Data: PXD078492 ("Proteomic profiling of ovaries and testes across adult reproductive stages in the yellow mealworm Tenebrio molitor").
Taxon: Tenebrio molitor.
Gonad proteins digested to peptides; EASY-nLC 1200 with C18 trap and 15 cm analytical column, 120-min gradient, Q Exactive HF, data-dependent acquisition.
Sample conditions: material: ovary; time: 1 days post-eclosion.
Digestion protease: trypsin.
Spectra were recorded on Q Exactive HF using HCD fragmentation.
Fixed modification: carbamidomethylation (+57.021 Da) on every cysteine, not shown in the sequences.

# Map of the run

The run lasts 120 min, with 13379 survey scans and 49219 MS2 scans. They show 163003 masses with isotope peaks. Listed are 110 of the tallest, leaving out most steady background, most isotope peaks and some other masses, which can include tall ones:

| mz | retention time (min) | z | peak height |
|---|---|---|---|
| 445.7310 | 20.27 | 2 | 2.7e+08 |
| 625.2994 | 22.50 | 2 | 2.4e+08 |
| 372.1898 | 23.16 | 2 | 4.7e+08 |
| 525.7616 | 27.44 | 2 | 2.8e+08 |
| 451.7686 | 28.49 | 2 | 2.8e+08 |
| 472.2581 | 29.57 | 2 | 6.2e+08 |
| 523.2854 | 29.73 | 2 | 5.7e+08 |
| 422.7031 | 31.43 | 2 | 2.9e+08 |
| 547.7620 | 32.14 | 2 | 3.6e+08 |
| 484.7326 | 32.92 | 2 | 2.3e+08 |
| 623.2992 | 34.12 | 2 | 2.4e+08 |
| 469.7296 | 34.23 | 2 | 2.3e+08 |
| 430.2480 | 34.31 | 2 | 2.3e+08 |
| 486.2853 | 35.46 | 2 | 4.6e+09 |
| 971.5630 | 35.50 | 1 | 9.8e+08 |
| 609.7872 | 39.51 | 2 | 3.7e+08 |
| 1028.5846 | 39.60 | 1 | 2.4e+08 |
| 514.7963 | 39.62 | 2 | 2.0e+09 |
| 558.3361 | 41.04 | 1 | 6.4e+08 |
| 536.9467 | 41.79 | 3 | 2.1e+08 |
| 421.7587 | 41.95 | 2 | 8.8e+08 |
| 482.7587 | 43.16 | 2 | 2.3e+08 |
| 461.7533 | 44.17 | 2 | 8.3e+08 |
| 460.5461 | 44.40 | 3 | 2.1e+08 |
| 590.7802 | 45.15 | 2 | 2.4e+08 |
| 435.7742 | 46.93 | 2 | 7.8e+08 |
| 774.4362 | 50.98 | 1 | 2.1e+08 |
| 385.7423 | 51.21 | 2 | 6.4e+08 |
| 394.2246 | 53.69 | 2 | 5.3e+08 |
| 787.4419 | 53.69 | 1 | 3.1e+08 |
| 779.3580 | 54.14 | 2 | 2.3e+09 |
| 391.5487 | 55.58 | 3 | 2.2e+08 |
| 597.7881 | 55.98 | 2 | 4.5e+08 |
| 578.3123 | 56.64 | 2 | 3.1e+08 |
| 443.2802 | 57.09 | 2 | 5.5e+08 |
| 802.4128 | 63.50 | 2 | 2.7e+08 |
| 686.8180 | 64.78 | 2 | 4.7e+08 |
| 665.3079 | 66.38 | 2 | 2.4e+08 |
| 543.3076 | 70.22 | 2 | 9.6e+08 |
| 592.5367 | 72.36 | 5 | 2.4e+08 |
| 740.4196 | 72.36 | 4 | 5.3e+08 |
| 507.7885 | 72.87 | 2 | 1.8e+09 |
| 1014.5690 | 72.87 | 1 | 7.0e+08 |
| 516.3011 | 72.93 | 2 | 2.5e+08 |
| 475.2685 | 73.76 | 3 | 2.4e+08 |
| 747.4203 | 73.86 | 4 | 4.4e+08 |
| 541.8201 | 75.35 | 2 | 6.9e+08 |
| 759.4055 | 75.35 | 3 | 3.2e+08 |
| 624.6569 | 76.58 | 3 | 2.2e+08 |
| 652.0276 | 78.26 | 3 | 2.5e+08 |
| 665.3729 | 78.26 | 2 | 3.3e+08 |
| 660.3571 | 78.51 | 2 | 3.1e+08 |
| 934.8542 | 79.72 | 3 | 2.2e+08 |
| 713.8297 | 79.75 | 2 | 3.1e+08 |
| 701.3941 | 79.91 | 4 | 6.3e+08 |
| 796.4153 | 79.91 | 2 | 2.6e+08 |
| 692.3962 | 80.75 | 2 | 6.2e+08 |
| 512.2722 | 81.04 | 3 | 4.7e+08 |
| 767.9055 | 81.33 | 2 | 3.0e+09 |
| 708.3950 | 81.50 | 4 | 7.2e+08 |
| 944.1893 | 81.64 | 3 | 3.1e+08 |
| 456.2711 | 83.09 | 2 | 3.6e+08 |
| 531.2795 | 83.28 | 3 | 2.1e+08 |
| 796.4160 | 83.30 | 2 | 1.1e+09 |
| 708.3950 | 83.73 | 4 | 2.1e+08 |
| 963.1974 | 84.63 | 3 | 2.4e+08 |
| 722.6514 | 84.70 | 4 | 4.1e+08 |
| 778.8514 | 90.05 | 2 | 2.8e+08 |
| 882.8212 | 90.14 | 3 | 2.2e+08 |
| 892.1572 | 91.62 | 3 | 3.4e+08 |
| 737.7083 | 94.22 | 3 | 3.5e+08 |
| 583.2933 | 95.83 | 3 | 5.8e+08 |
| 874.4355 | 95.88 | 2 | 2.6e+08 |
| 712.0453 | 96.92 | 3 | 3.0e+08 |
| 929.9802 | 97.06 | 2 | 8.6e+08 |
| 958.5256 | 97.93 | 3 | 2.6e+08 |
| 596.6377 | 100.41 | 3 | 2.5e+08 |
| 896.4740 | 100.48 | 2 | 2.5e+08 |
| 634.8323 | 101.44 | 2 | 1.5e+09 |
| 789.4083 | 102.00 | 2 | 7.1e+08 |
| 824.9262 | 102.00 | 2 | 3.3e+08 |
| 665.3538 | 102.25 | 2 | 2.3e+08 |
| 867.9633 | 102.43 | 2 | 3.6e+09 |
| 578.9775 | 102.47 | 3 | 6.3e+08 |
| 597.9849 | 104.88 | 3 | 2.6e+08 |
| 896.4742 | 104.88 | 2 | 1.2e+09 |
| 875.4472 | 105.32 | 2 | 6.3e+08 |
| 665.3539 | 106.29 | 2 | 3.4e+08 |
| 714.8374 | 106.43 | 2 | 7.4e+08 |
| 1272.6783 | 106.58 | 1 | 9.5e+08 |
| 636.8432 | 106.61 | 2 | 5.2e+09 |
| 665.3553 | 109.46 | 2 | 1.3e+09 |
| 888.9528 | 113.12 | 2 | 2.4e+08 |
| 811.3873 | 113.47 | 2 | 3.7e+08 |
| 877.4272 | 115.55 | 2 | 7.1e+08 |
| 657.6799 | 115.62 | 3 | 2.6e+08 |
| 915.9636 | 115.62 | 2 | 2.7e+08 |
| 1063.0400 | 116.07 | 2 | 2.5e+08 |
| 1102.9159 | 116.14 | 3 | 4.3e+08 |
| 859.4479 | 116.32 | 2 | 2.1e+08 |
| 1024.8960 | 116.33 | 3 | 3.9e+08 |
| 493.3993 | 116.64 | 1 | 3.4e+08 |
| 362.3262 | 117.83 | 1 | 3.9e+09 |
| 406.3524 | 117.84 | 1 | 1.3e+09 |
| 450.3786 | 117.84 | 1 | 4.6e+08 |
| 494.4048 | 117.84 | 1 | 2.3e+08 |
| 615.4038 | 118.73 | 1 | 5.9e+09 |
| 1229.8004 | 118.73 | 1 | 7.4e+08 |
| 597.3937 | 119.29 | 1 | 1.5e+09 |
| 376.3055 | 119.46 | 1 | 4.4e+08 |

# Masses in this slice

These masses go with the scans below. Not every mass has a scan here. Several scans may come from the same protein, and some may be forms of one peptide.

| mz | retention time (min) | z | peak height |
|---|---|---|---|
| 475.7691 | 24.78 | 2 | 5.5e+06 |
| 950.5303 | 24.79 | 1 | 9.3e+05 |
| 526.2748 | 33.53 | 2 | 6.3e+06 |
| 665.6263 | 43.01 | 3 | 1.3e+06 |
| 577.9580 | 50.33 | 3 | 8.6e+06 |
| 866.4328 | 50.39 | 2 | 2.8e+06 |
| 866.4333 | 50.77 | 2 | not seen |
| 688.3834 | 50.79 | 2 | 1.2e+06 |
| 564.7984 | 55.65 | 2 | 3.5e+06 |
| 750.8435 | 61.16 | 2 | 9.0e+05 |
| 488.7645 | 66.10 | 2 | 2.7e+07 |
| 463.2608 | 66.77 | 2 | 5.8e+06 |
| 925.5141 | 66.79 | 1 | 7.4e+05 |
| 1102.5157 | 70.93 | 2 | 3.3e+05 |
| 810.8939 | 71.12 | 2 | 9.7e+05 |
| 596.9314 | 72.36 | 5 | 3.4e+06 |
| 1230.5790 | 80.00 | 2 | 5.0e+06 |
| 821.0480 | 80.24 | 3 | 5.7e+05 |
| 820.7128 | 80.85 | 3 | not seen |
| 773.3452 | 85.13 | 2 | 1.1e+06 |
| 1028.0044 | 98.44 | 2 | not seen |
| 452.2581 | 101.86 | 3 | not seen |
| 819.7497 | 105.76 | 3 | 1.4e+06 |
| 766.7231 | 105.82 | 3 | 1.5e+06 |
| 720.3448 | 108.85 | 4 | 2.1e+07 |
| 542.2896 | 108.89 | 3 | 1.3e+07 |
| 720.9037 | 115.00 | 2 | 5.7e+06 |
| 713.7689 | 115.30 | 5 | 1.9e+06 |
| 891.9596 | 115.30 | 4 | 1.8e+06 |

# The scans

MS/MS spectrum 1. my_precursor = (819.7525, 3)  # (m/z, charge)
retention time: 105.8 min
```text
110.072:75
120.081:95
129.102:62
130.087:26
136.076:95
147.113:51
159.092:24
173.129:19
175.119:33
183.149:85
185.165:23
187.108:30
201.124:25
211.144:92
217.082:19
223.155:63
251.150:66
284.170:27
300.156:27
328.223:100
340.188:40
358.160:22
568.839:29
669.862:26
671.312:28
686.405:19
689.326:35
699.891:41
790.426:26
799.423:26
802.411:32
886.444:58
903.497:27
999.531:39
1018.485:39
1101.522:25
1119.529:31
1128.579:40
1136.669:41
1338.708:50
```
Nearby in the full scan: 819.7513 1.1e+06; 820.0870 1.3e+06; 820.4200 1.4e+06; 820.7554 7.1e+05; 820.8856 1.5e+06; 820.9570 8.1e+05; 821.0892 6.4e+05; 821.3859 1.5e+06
Matched peaks: 147.113 -> y1, 284.170 -> y2, 886.444 -> y7, 999.531 -> y8, 1128.579 -> y9, 1338.708 -> y11, 669.862 -> y11^2, 251.150 -> b2, 689.326 -> b6, 802.411 -> b7, 1018.485 -> b9, 1119.529 -> b10, 129.102 -> y1-H2O, 130.087 -> y1-NH3, 671.312 -> b6-H2O, 1101.522 -> b10-H2O, 223.155 -> a2, 173.129 -> int. SL-CO, 183.149 -> int. PL-CO, 201.124 -> int. SL, 211.144 -> int. PL, 217.082 -> int. TD, 340.188 -> int. PLE, 110.072 -> immonium H, 136.076 -> immonium Y
Sequence: HITSYSLTDTPLELSCEILHK
Reliability: 99%

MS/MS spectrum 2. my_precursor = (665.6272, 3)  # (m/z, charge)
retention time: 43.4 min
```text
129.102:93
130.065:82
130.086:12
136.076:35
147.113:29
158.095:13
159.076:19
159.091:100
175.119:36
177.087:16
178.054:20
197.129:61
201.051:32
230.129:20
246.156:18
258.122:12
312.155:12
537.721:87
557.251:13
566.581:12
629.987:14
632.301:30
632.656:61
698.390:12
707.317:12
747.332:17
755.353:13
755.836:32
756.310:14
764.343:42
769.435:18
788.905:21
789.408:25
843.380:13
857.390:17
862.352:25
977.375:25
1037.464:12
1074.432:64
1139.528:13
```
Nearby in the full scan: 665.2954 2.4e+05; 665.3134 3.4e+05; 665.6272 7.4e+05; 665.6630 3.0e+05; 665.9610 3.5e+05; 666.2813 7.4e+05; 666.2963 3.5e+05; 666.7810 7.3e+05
Matched peaks: 147.113 -> y1, 707.317 -> b11^2, 129.102 -> y1-H2O, 130.086 -> y1-NH3, 1139.528 -> b9-NH3, 755.836 -> b12-H2O^2, 756.310 -> b12-NH3^2, 136.076 -> immonium Y, 159.091 -> immonium W
Sequence: MHYPQNKAWPCDTCGK at M+2
Reliability: 40%
Alternatives: LSQDVNWDDSDDNITEK at M+1 5%
The evidence is split between these peptides.

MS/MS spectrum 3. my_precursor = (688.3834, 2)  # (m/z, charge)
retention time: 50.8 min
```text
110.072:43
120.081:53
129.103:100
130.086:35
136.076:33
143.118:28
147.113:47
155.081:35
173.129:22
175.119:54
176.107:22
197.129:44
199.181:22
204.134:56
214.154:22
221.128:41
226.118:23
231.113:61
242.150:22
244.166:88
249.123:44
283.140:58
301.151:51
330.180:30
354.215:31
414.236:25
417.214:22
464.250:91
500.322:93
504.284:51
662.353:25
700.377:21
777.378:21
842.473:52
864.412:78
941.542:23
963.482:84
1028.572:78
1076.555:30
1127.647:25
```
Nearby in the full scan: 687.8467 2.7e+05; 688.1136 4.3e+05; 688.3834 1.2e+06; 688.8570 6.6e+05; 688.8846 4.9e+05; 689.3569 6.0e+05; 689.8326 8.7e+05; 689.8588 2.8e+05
Matched peaks: 147.113 -> y1, 500.322 -> y4, 842.473 -> y7, 941.542 -> y8, 1028.572 -> y9, 1127.647 -> y10, 249.123 -> b2, 129.103 -> y1-H2O, 130.086 -> y1-NH3, 231.113 -> b2-H2O, 330.180 -> b3-H2O, 417.214 -> b4-H2O, 221.128 -> a2, 283.140 -> int. SVN-H2O, 301.151 -> int. SVN, 354.215 -> int. PQK, 120.081 -> immonium F
Sequence: FTVSVNVEPQKK
Reliability: 99%

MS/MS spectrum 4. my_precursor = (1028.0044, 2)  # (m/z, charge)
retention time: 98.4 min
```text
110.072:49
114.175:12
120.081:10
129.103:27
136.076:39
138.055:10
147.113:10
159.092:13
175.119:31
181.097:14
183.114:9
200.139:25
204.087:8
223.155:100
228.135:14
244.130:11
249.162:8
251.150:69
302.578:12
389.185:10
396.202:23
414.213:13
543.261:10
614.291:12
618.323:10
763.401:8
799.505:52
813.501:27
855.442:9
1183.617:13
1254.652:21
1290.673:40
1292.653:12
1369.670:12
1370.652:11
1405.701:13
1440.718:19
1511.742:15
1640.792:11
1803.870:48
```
Matched peaks: 175.119 -> y1, 855.442 -> y6, 1183.617 -> y9, 1254.652 -> y10, 1369.670 -> y11, 1511.742 -> y13, 1640.792 -> y14, 1803.870 -> y15, 251.150 -> b2, 414.213 -> b3, 543.261 -> b4, 614.291 -> b5, 1440.718 -> b13, 396.202 -> b3-H2O, 223.155 -> a2, 110.072 -> immonium H, 120.081 -> immonium F, 136.076 -> immonium Y
Sequence: HIYEAADASLQLQEFYR at M+1
Reliability: 99%

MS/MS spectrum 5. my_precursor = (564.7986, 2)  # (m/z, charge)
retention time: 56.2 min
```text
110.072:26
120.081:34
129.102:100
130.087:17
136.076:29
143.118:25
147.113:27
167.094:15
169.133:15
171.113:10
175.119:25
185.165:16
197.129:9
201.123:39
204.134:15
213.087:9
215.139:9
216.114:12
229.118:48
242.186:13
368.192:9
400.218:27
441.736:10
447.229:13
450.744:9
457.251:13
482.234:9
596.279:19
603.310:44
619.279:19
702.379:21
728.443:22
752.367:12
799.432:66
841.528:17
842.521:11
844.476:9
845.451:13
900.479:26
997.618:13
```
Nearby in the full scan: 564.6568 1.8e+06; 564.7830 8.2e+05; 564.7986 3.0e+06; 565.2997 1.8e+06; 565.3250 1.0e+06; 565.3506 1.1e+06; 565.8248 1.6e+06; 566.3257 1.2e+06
Matched peaks: 175.119 -> y1, 603.310 -> y5, 702.379 -> y6, 799.432 -> y7, 400.218 -> y7^2, 900.479 -> y8, 450.744 -> y8^2, 229.118 -> b2, 441.736 -> y8-H2O^2, 201.123 -> a2
Sequence: VETPVGELER
Reliability: 99%

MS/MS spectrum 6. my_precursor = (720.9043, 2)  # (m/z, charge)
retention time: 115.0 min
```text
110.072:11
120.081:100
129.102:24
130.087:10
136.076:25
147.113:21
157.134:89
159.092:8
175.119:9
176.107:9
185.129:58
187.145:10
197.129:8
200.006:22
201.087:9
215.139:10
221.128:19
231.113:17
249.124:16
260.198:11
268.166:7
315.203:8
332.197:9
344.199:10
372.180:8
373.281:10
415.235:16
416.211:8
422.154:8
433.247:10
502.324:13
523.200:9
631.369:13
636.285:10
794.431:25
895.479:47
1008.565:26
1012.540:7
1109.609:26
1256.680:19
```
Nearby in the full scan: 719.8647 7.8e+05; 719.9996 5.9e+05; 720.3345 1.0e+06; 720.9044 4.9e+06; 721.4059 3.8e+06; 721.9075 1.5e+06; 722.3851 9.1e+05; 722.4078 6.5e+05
Matched peaks: 147.113 -> y1, 260.198 -> y2, 373.281 -> y3, 502.324 -> y4, 631.369 -> y5, 794.431 -> y6, 895.479 -> y7, 1008.565 -> y8, 1109.609 -> y9, 1256.680 -> y10, 185.129 -> b2, 332.197 -> b3, 433.247 -> b4, 129.102 -> y1-H2O, 130.087 -> y1-NH3, 415.235 -> b4-H2O, 157.134 -> a2, 187.145 -> int. TL-CO, 197.129 -> int. TL-H2O, 215.139 -> int. TL, 221.128 -> int. FT-CO, 231.113 -> int. FT-H2O, 249.124 -> int. FT, 372.180 -> int. EEL, 422.154 -> int. YEE, 120.081 -> immonium F, 136.076 -> immonium Y
Sequence: AIFTLTYEELLK
Reliability: 99%

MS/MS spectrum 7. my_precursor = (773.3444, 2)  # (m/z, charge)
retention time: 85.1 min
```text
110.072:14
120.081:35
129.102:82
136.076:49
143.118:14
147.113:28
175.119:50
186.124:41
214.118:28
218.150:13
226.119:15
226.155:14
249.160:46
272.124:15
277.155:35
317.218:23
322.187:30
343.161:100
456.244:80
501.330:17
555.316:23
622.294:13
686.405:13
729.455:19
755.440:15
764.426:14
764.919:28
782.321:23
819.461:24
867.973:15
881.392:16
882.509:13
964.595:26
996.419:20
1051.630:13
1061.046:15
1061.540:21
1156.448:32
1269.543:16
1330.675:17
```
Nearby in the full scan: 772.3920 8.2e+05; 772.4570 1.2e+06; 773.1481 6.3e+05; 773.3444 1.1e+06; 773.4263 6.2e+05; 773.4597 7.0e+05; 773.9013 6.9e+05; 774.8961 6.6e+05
Matched peaks: 175.119 -> y1, 322.187 -> y2, 622.294 -> y5, 782.321 -> y6, 881.392 -> y7, 996.419 -> y8, 1156.448 -> y9, 1269.543 -> y10, 277.155 -> b2, 249.160 -> a2, 120.081 -> immonium F, 136.076 -> immonium Y
Sequence: LYICDVCGQDFR
Reliability: 99%

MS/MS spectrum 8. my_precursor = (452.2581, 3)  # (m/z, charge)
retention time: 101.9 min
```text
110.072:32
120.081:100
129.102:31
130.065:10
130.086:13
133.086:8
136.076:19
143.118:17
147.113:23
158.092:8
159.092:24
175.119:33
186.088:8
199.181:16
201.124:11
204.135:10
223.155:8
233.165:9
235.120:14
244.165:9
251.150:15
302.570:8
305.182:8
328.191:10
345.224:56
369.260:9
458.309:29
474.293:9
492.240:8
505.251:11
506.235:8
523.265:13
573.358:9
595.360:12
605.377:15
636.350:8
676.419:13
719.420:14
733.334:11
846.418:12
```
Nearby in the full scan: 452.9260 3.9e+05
Matched peaks: 175.119 -> y1, 345.224 -> y3, 458.309 -> y4, 605.377 -> y5, 719.420 -> y6, 523.265 -> b5, 636.350 -> b6, 158.092 -> y1-NH3, 505.251 -> b5-H2O, 506.235 -> b5-NH3, 201.124 -> int. SL, 110.072 -> immonium H, 120.081 -> immonium F
Sequence: QHGSLLNFLGLR
Reliability: 99%

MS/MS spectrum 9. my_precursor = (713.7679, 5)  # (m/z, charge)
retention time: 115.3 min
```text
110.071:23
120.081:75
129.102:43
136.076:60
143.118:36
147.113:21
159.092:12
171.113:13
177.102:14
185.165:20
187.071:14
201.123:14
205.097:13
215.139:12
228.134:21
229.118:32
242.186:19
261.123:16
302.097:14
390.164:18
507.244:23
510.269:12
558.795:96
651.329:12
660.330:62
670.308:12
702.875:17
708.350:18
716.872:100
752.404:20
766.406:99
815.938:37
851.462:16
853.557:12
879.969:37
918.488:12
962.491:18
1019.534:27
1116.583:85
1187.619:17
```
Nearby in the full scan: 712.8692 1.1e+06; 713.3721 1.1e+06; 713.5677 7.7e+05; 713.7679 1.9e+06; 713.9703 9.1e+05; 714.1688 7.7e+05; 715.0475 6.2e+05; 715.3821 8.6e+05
Matched peaks: 147.113 -> y1, 708.350 -> y6, 1019.534 -> y9, 510.269 -> y9^2, 1116.583 -> y10, 558.795 -> y10^2, 1187.619 -> y11, 660.330 -> b11^2, 716.872 -> b12^2, 766.406 -> b13^2, 815.938 -> b14^2, 851.462 -> b15^2, 879.969 -> b16^2, 129.102 -> y1-H2O, 651.329 -> b11-H2O^2, 143.118 -> int. VA-CO, 171.113 -> int. VA, 177.102 -> int. GF-CO, 187.071 -> int. AD, 205.097 -> int. GF, 215.139 -> int. TI, 228.134 -> int. VAG, 302.097 -> int. DEG, 110.071 -> immonium H, 120.081 -> immonium F, 136.076 -> immonium Y
Sequence: TRFPIFFHGSELVVAGVADEGFAPPTIYGHGFK at M+1
Reliability: 90%

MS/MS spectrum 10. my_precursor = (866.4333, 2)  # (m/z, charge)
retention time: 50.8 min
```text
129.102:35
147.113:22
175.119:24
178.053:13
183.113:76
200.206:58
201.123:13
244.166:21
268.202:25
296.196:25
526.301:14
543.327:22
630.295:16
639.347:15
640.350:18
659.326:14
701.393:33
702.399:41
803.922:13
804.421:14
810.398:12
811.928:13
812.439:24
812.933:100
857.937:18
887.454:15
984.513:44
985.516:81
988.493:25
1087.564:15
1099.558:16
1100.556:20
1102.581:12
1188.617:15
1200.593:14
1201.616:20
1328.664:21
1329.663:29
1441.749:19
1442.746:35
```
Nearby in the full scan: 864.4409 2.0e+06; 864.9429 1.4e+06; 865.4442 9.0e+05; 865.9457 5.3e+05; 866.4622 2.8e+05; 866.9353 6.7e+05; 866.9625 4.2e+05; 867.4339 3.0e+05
Matched peaks: 147.113 -> y1, 244.166 -> y2, 630.295 -> y5, 887.454 -> y7, 988.493 -> y8, 1087.564 -> y9, 1188.617 -> y10, 659.326 -> y11^2, 201.123 -> b2, 1102.581 -> b10, 1328.664 -> b12, 129.102 -> y1-H2O, 183.113 -> b2-H2O, 1329.663 -> b12 M+1
Sequence: LSVDETVTTRPECPK
Reliability: 99%

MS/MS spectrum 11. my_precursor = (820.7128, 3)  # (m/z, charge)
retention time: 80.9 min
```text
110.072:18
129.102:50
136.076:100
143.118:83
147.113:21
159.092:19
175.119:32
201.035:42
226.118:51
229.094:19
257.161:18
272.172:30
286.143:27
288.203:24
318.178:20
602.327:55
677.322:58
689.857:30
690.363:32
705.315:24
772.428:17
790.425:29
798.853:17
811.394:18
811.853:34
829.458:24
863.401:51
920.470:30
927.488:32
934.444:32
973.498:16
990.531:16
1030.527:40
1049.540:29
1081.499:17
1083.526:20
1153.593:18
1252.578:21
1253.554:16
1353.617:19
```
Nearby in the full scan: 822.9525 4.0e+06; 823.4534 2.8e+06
Matched peaks: 147.113 -> y1, 318.178 -> y4, 602.327 -> y8, 772.428 -> y10, 829.458 -> y11, 973.498 -> y13, 1030.527 -> y14, 129.102 -> y1-H2O, 136.076 -> immonium Y
Sequence: GGGIGGSGGFGSSGSGSYGGSGGLGGGLGGGK at M+1
Reliability: 60%

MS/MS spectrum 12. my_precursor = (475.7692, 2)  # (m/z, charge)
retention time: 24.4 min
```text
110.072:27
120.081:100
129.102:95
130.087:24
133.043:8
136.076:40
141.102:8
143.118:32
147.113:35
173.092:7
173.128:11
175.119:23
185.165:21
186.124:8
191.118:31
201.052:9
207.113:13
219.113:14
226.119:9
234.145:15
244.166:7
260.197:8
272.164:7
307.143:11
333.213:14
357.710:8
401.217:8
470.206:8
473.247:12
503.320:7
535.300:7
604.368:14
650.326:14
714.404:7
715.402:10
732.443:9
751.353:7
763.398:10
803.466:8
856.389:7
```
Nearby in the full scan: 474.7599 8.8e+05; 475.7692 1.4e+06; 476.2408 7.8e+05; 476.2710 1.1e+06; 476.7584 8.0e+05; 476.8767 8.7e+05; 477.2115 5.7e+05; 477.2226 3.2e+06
Matched peaks: 147.113 -> y1, 234.145 -> y2, 333.213 -> y3, 503.320 -> y5, 604.368 -> y6, 803.466 -> y8, 219.113 -> b2, 129.102 -> y1-H2O, 130.087 -> y1-NH3, 715.402 -> y7-NH3, 357.710 -> y7-H2O^2, 191.118 -> a2, 120.081 -> immonium F
Sequence: FAQTAVVSK
Reliability: 99%

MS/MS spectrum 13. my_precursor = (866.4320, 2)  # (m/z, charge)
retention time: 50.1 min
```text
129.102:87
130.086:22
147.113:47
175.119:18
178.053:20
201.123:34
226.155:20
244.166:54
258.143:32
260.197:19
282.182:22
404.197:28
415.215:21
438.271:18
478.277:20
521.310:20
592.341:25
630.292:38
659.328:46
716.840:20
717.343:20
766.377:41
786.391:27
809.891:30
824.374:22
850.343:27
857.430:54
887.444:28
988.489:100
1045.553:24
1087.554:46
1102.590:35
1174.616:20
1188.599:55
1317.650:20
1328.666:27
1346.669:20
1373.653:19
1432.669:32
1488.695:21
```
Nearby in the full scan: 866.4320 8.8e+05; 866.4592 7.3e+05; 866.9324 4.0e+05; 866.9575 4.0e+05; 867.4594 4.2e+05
Same precursor as scan 10. The peaks in common include scan 10's y1, y2, y5, y7, y8, y9, y10 and y11^2.
Matched peaks: 147.113 -> y1, 244.166 -> y2, 404.197 -> y3, 630.292 -> y5, 786.391 -> y6, 887.444 -> y7, 988.489 -> y8, 1087.554 -> y9, 1188.599 -> y10, 1317.650 -> y11, 659.328 -> y11^2, 1432.669 -> y12, 716.840 -> y12^2, 766.377 -> y13^2, 809.891 -> y14^2, 201.123 -> b2, 415.215 -> b4, 1328.666 -> b12, 1488.695 -> b13, 129.102 -> y1-H2O, 130.086 -> y1-NH3, 226.155 -> y2-H2O, 282.182 -> b3-H2O, 857.430 -> precursor-H2O^2, 717.343 -> y12^2 M+1
Sequence: LSVDETVTTRPECPK
Reliability: 99%

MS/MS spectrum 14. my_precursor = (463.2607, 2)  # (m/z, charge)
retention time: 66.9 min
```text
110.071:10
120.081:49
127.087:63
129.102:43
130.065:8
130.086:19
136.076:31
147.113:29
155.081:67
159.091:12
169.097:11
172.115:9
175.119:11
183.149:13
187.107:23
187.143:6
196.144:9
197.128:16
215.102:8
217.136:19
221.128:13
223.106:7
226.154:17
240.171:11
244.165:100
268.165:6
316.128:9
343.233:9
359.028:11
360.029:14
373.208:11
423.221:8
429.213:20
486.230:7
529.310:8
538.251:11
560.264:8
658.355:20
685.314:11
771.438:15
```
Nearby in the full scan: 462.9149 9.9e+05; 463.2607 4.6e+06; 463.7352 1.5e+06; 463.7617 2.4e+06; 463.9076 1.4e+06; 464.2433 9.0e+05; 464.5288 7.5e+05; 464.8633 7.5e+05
Matched peaks: 147.113 -> y1, 244.165 -> y2, 343.233 -> y3, 529.310 -> y4, 658.355 -> y5, 771.438 -> y6, 155.081 -> b2, 268.165 -> b3, 129.102 -> y1-H2O, 130.086 -> y1-NH3, 226.154 -> y2-H2O, 127.087 -> a2, 240.171 -> a3, 197.128 -> int. VP, 316.128 -> int. EW, 429.213 -> int. IEW, 159.091 -> immonium W
Sequence: GPIEWVPK
Reliability: 99%

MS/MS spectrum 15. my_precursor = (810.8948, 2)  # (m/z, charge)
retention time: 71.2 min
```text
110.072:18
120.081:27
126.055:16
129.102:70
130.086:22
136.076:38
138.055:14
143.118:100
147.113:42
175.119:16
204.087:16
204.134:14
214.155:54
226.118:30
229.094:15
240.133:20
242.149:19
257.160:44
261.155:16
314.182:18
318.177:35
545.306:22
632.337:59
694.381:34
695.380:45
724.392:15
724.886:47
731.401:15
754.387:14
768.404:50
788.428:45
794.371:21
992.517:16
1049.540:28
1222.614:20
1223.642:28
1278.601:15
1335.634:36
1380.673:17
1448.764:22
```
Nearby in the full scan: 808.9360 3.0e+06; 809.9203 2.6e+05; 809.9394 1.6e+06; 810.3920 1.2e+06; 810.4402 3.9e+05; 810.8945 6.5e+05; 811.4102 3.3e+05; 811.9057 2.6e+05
Matched peaks: 147.113 -> y1, 204.134 -> y2, 261.155 -> y3, 318.177 -> y4, 545.306 -> y7, 632.337 -> y8, 731.401 -> y9, 788.428 -> y10, 992.517 -> y12, 1049.540 -> y13, 1278.601 -> y16, 1335.634 -> y17, 129.102 -> y1-H2O, 130.086 -> y1-NH3, 120.081 -> immonium F
Sequence: GGGIGGGDGGFGVSGGLGGGK at M+1
Reliability: 99%

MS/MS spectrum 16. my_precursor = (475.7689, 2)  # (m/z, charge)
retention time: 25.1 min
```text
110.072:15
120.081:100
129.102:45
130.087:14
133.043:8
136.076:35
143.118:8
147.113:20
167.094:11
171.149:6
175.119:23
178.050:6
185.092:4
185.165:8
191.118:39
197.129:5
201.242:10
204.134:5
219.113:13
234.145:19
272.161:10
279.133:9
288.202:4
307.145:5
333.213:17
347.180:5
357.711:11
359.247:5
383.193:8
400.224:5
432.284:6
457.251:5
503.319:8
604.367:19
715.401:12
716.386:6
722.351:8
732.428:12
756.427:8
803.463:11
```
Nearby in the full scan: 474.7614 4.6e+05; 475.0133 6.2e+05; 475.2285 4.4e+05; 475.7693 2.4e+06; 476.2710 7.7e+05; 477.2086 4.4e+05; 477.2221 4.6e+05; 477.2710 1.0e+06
The same precursor as scan 12. Shared peaks include scan 12's b2, y1, y2, y3, y5, y6 and y8.
Matched peaks: 147.113 -> y1, 234.145 -> y2, 333.213 -> y3, 432.284 -> y4, 503.319 -> y5, 604.367 -> y6, 732.428 -> y7, 803.463 -> y8, 219.113 -> b2, 129.102 -> y1-H2O, 130.087 -> y1-NH3, 715.401 -> y7-NH3, 357.711 -> y7-H2O^2, 191.118 -> a2, 272.161 -> int. TAV, 120.081 -> immonium F
Sequence: FAQTAVVSK
Reliability: 99%

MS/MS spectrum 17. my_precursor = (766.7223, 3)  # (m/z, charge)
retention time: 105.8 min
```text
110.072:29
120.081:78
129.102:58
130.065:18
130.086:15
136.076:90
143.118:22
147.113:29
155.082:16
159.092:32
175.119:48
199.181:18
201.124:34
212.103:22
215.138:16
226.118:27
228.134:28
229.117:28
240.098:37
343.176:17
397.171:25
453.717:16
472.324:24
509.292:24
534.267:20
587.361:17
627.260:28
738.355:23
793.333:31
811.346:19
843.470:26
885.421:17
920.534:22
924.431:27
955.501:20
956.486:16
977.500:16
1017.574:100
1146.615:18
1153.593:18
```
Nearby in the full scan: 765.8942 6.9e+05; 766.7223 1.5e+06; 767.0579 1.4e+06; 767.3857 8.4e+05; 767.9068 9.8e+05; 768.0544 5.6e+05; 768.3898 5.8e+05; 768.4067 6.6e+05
Matched peaks: 175.119 -> y1, 472.324 -> y4, 587.361 -> y5, 920.534 -> y8, 1017.574 -> y9, 509.292 -> y9^2, 1146.615 -> y10, 627.260 -> b5, 811.346 -> b7, 924.431 -> b8, 793.333 -> b7-H2O, 397.171 -> b7-H2O^2, 453.717 -> b8-H2O^2, 155.082 -> int. PG, 201.124 -> int. SI, 212.103 -> int. NP, 229.117 -> int. VE, 110.072 -> immonium H, 120.081 -> immonium F, 136.076 -> immonium Y
Sequence: NHFNNPSIVEEPGYLDALIR
Reliability: 90%

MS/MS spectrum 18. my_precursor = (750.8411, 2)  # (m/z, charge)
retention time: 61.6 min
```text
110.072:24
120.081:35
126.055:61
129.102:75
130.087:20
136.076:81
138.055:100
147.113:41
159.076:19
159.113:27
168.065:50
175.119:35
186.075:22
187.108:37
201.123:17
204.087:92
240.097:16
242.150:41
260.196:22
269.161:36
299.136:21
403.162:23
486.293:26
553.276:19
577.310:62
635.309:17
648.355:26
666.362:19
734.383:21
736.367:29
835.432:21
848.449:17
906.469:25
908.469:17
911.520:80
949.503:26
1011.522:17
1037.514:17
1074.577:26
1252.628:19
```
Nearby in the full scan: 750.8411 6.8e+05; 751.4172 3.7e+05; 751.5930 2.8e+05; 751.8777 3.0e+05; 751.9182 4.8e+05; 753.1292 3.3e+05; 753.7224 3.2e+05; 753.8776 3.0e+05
Matched peaks: 175.119 -> y1, 553.276 -> y4, 666.362 -> y5, 908.469 -> y7, 1037.514 -> y8, 1252.628 -> y10, 648.355 -> y5-H2O, 136.076 -> immonium Y
Sequence: SCSQEEILSQYR at M+1
Reliability: 65%

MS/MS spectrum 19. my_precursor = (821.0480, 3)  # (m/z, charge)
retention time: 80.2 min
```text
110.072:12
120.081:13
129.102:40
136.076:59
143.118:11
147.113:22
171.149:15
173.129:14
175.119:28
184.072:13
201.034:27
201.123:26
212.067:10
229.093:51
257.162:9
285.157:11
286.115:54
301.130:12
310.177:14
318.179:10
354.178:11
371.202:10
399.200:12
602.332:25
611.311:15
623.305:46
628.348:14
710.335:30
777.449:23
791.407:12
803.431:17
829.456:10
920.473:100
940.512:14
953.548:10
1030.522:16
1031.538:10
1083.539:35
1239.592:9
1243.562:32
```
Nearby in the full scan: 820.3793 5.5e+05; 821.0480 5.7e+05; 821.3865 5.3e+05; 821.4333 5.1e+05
Matched peaks: 147.113 -> y1, 318.179 -> y4, 602.332 -> y8, 829.456 -> y11, 1030.522 -> y14, 285.157 -> b4, 399.200 -> b6, 129.102 -> y1-H2O, 257.162 -> a4, 371.202 -> a6, 120.081 -> immonium F, 136.076 -> immonium Y
Sequence: GGGIGGSGGFGSSGSGSYGGSGGLGGGLGGGK at M+2
Reliability: 60%

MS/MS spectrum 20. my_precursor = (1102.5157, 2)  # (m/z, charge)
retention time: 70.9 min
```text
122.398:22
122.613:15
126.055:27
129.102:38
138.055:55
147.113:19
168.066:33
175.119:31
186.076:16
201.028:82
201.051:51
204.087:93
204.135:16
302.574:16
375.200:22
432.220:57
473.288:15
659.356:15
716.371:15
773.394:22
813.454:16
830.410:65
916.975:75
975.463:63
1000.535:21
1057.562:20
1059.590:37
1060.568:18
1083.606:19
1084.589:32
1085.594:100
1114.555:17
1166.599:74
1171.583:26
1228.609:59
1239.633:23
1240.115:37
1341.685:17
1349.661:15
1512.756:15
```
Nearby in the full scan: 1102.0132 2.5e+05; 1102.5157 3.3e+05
Matched peaks: 147.113 -> y1, 204.135 -> y2, 375.200 -> y5, 432.220 -> y6, 659.356 -> y9, 716.371 -> y10, 773.394 -> y11, 830.410 -> y12, 1000.535 -> y14, 1114.555 -> y16, 1171.583 -> y17, 1228.609 -> y18, 1341.685 -> y19, 1512.756 -> y22, 129.102 -> y1-H2O
Sequence: GGGGFGGSGGGGGLGGGGGLGGGGGLGGGGGK at M+1
Reliability: 90%

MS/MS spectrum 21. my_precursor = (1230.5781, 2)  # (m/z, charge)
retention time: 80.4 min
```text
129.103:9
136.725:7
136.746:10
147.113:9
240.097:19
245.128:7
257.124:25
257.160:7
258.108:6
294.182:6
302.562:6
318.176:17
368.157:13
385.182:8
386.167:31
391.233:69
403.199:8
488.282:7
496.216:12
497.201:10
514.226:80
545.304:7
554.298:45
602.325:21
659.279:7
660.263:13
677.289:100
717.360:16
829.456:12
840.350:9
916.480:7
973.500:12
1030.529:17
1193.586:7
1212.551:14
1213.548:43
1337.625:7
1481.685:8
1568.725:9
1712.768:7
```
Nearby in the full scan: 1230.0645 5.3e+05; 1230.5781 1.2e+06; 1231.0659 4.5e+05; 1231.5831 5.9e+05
Matched peaks: 147.113 -> y1, 318.176 -> y4, 488.282 -> y6, 545.304 -> y7, 602.325 -> y8, 829.456 -> y11, 916.480 -> y12, 973.500 -> y13, 1030.529 -> y14, 1193.586 -> y15, 1337.625 -> y17, 1481.685 -> y19, 1568.725 -> y20, 1712.768 -> y22, 129.103 -> y1-H2O
Sequence: GGGIGGSGGFGSSGSGSYGGSGGLGGGLGGGK at M+1
Reliability: 90%

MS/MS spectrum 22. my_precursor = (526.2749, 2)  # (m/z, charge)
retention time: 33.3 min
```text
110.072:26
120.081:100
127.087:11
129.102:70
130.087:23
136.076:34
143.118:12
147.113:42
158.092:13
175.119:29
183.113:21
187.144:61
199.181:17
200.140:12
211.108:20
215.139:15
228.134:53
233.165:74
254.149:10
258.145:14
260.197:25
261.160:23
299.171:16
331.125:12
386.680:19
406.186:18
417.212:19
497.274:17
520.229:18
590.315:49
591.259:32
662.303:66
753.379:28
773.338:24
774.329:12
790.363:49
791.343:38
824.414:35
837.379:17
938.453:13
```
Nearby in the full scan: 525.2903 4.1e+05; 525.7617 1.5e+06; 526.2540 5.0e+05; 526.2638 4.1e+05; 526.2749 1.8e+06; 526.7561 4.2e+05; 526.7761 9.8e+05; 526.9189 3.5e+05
Matched peaks: 147.113 -> y1, 260.197 -> y2, 590.315 -> y6, 753.379 -> y7, 824.414 -> y8, 938.453 -> y9, 228.134 -> b2, 299.171 -> b3, 129.102 -> y1-H2O, 130.087 -> y1-NH3, 258.145 -> y5-H2O^2, 211.108 -> b2-NH3, 200.140 -> a2, 331.125 -> int. GGTD, 136.076 -> immonium Y
Sequence: LNAYGGTDIK
Reliability: 99%

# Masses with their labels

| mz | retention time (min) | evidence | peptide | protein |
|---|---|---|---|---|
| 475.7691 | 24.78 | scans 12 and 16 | FAQTAVVSK | Beta-catenin-like protein 1 (A0A8J6HAG7) |
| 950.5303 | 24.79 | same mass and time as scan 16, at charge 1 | FAQTAVVSK | Beta-catenin-like protein 1 (A0A8J6HAG7) |
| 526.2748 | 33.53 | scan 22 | LNAYGGTDIK | Beta-catenin-like protein 1 (A0A8J6HAG7) |
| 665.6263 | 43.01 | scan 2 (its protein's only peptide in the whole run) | MHYPQNKAWPCDTCGK at M+2 (only a guess) | BUD13 homolog (A0A8J6L472), if the peptide is right (rests on one peptide) |
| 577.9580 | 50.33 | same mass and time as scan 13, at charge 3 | LSVDETVTTRPECPK | Beta-catenin-like protein 1 (A0A8J6HAG7) |
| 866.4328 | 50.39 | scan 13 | LSVDETVTTRPECPK | Beta-catenin-like protein 1 (A0A8J6HAG7) |
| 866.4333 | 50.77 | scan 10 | LSVDETVTTRPECPK | Beta-catenin-like protein 1 (A0A8J6HAG7) |
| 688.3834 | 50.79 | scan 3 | FTVSVNVEPQKK | Beta-catenin-like protein 1 (A0A8J6HAG7) |
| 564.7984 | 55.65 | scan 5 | VETPVGELER | Beta-catenin-like protein 1 (A0A8J6HAG7) |
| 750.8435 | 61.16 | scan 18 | SCSQEEILSQYR at M+1 (uncertain) | Peroxidase (A0A8J6HM67), if the peptide is right |
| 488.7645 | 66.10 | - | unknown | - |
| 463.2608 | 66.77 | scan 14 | GPIEWVPK | Beta-catenin-like protein 1 (A0A8J6HAG7) |
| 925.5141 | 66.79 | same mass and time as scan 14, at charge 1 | GPIEWVPK | Beta-catenin-like protein 1 (A0A8J6HAG7) |
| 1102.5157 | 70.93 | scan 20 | GGGGFGGSGGGGGLGGGGGLGGGGGLGGGGGK at M+1 | Amine oxidase domain-containing protein (A0A8J6HGM2) |
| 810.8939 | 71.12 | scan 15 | GGGIGGGDGGFGVSGGLGGGK at M+1 | Amine oxidase domain-containing protein (A0A8J6HGM2) |
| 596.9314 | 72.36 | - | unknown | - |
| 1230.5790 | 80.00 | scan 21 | GGGIGGSGGFGSSGSGSYGGSGGLGGGLGGGK at M+1 | Amine oxidase domain-containing protein (A0A8J6HGM2) |
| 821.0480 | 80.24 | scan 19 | GGGIGGSGGFGSSGSGSYGGSGGLGGGLGGGK at M+2 (uncertain) | Amine oxidase domain-containing protein (A0A8J6HGM2), if the peptide is right |
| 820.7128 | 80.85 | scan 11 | GGGIGGSGGFGSSGSGSYGGSGGLGGGLGGGK at M+1 (uncertain) | Amine oxidase domain-containing protein (A0A8J6HGM2), if the peptide is right |
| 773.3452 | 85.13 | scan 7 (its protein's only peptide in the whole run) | LYICDVCGQDFR | BUD13 homolog (A0A8J6L472) (rests on one peptide) |
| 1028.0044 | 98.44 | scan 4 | HIYEAADASLQLQEFYR at M+1 | Beta-catenin-like protein 1 (A0A8J6HAG7) |
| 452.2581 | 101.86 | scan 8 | QHGSLLNFLGLR | Amine oxidase domain-containing protein (A0A8J6HGM2) |
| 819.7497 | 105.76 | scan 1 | HITSYSLTDTPLELSCEILHK | Peroxidase (A0A8J6HM67) |
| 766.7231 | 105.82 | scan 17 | NHFNNPSIVEEPGYLDALIR | Peroxidase (A0A8J6HM67) |
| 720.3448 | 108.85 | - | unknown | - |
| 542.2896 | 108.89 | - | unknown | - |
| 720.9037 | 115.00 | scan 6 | AIFTLTYEELLK | Beta-catenin-like protein 1 (A0A8J6HAG7) |
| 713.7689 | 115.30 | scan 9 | TRFPIFFHGSELVVAGVADEGFAPPTIYGHGFK at M+1 | Beta-catenin-like protein 1 (A0A8J6HAG7) |
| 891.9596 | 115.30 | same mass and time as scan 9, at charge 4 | TRFPIFFHGSELVVAGVADEGFAPPTIYGHGFK at M+1 | Beta-catenin-like protein 1 (A0A8J6HAG7) |

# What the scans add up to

- Scans 1 and 17: 2 peptides of Peroxidase (GEV33_005954, A0A8J6HM67). These scans cover residues 131-151 and 510-529 of its 728 residues. Scan 18 may belong here too.
- Scans 3, 4, 5, 6, 9, 10, 12, 13, 14, 16 and 22: 9 peptides of Beta-catenin-like protein 1 (GEV33_011969, A0A8J6HAG7). These scans cover residues 445-453, 525-548, 786-795, 805-821, 845-895 and 1029-1043 of its 1849 residues.
- Scans 8, 15, 20 and 21: 4 peptides of Amine oxidase domain-containing protein (GEV33_008515, A0A8J6HGM2). These scans cover residues 331-362, 395-447 and 989-1000 of its 1334 residues. Scans 11 and 19 may belong here too.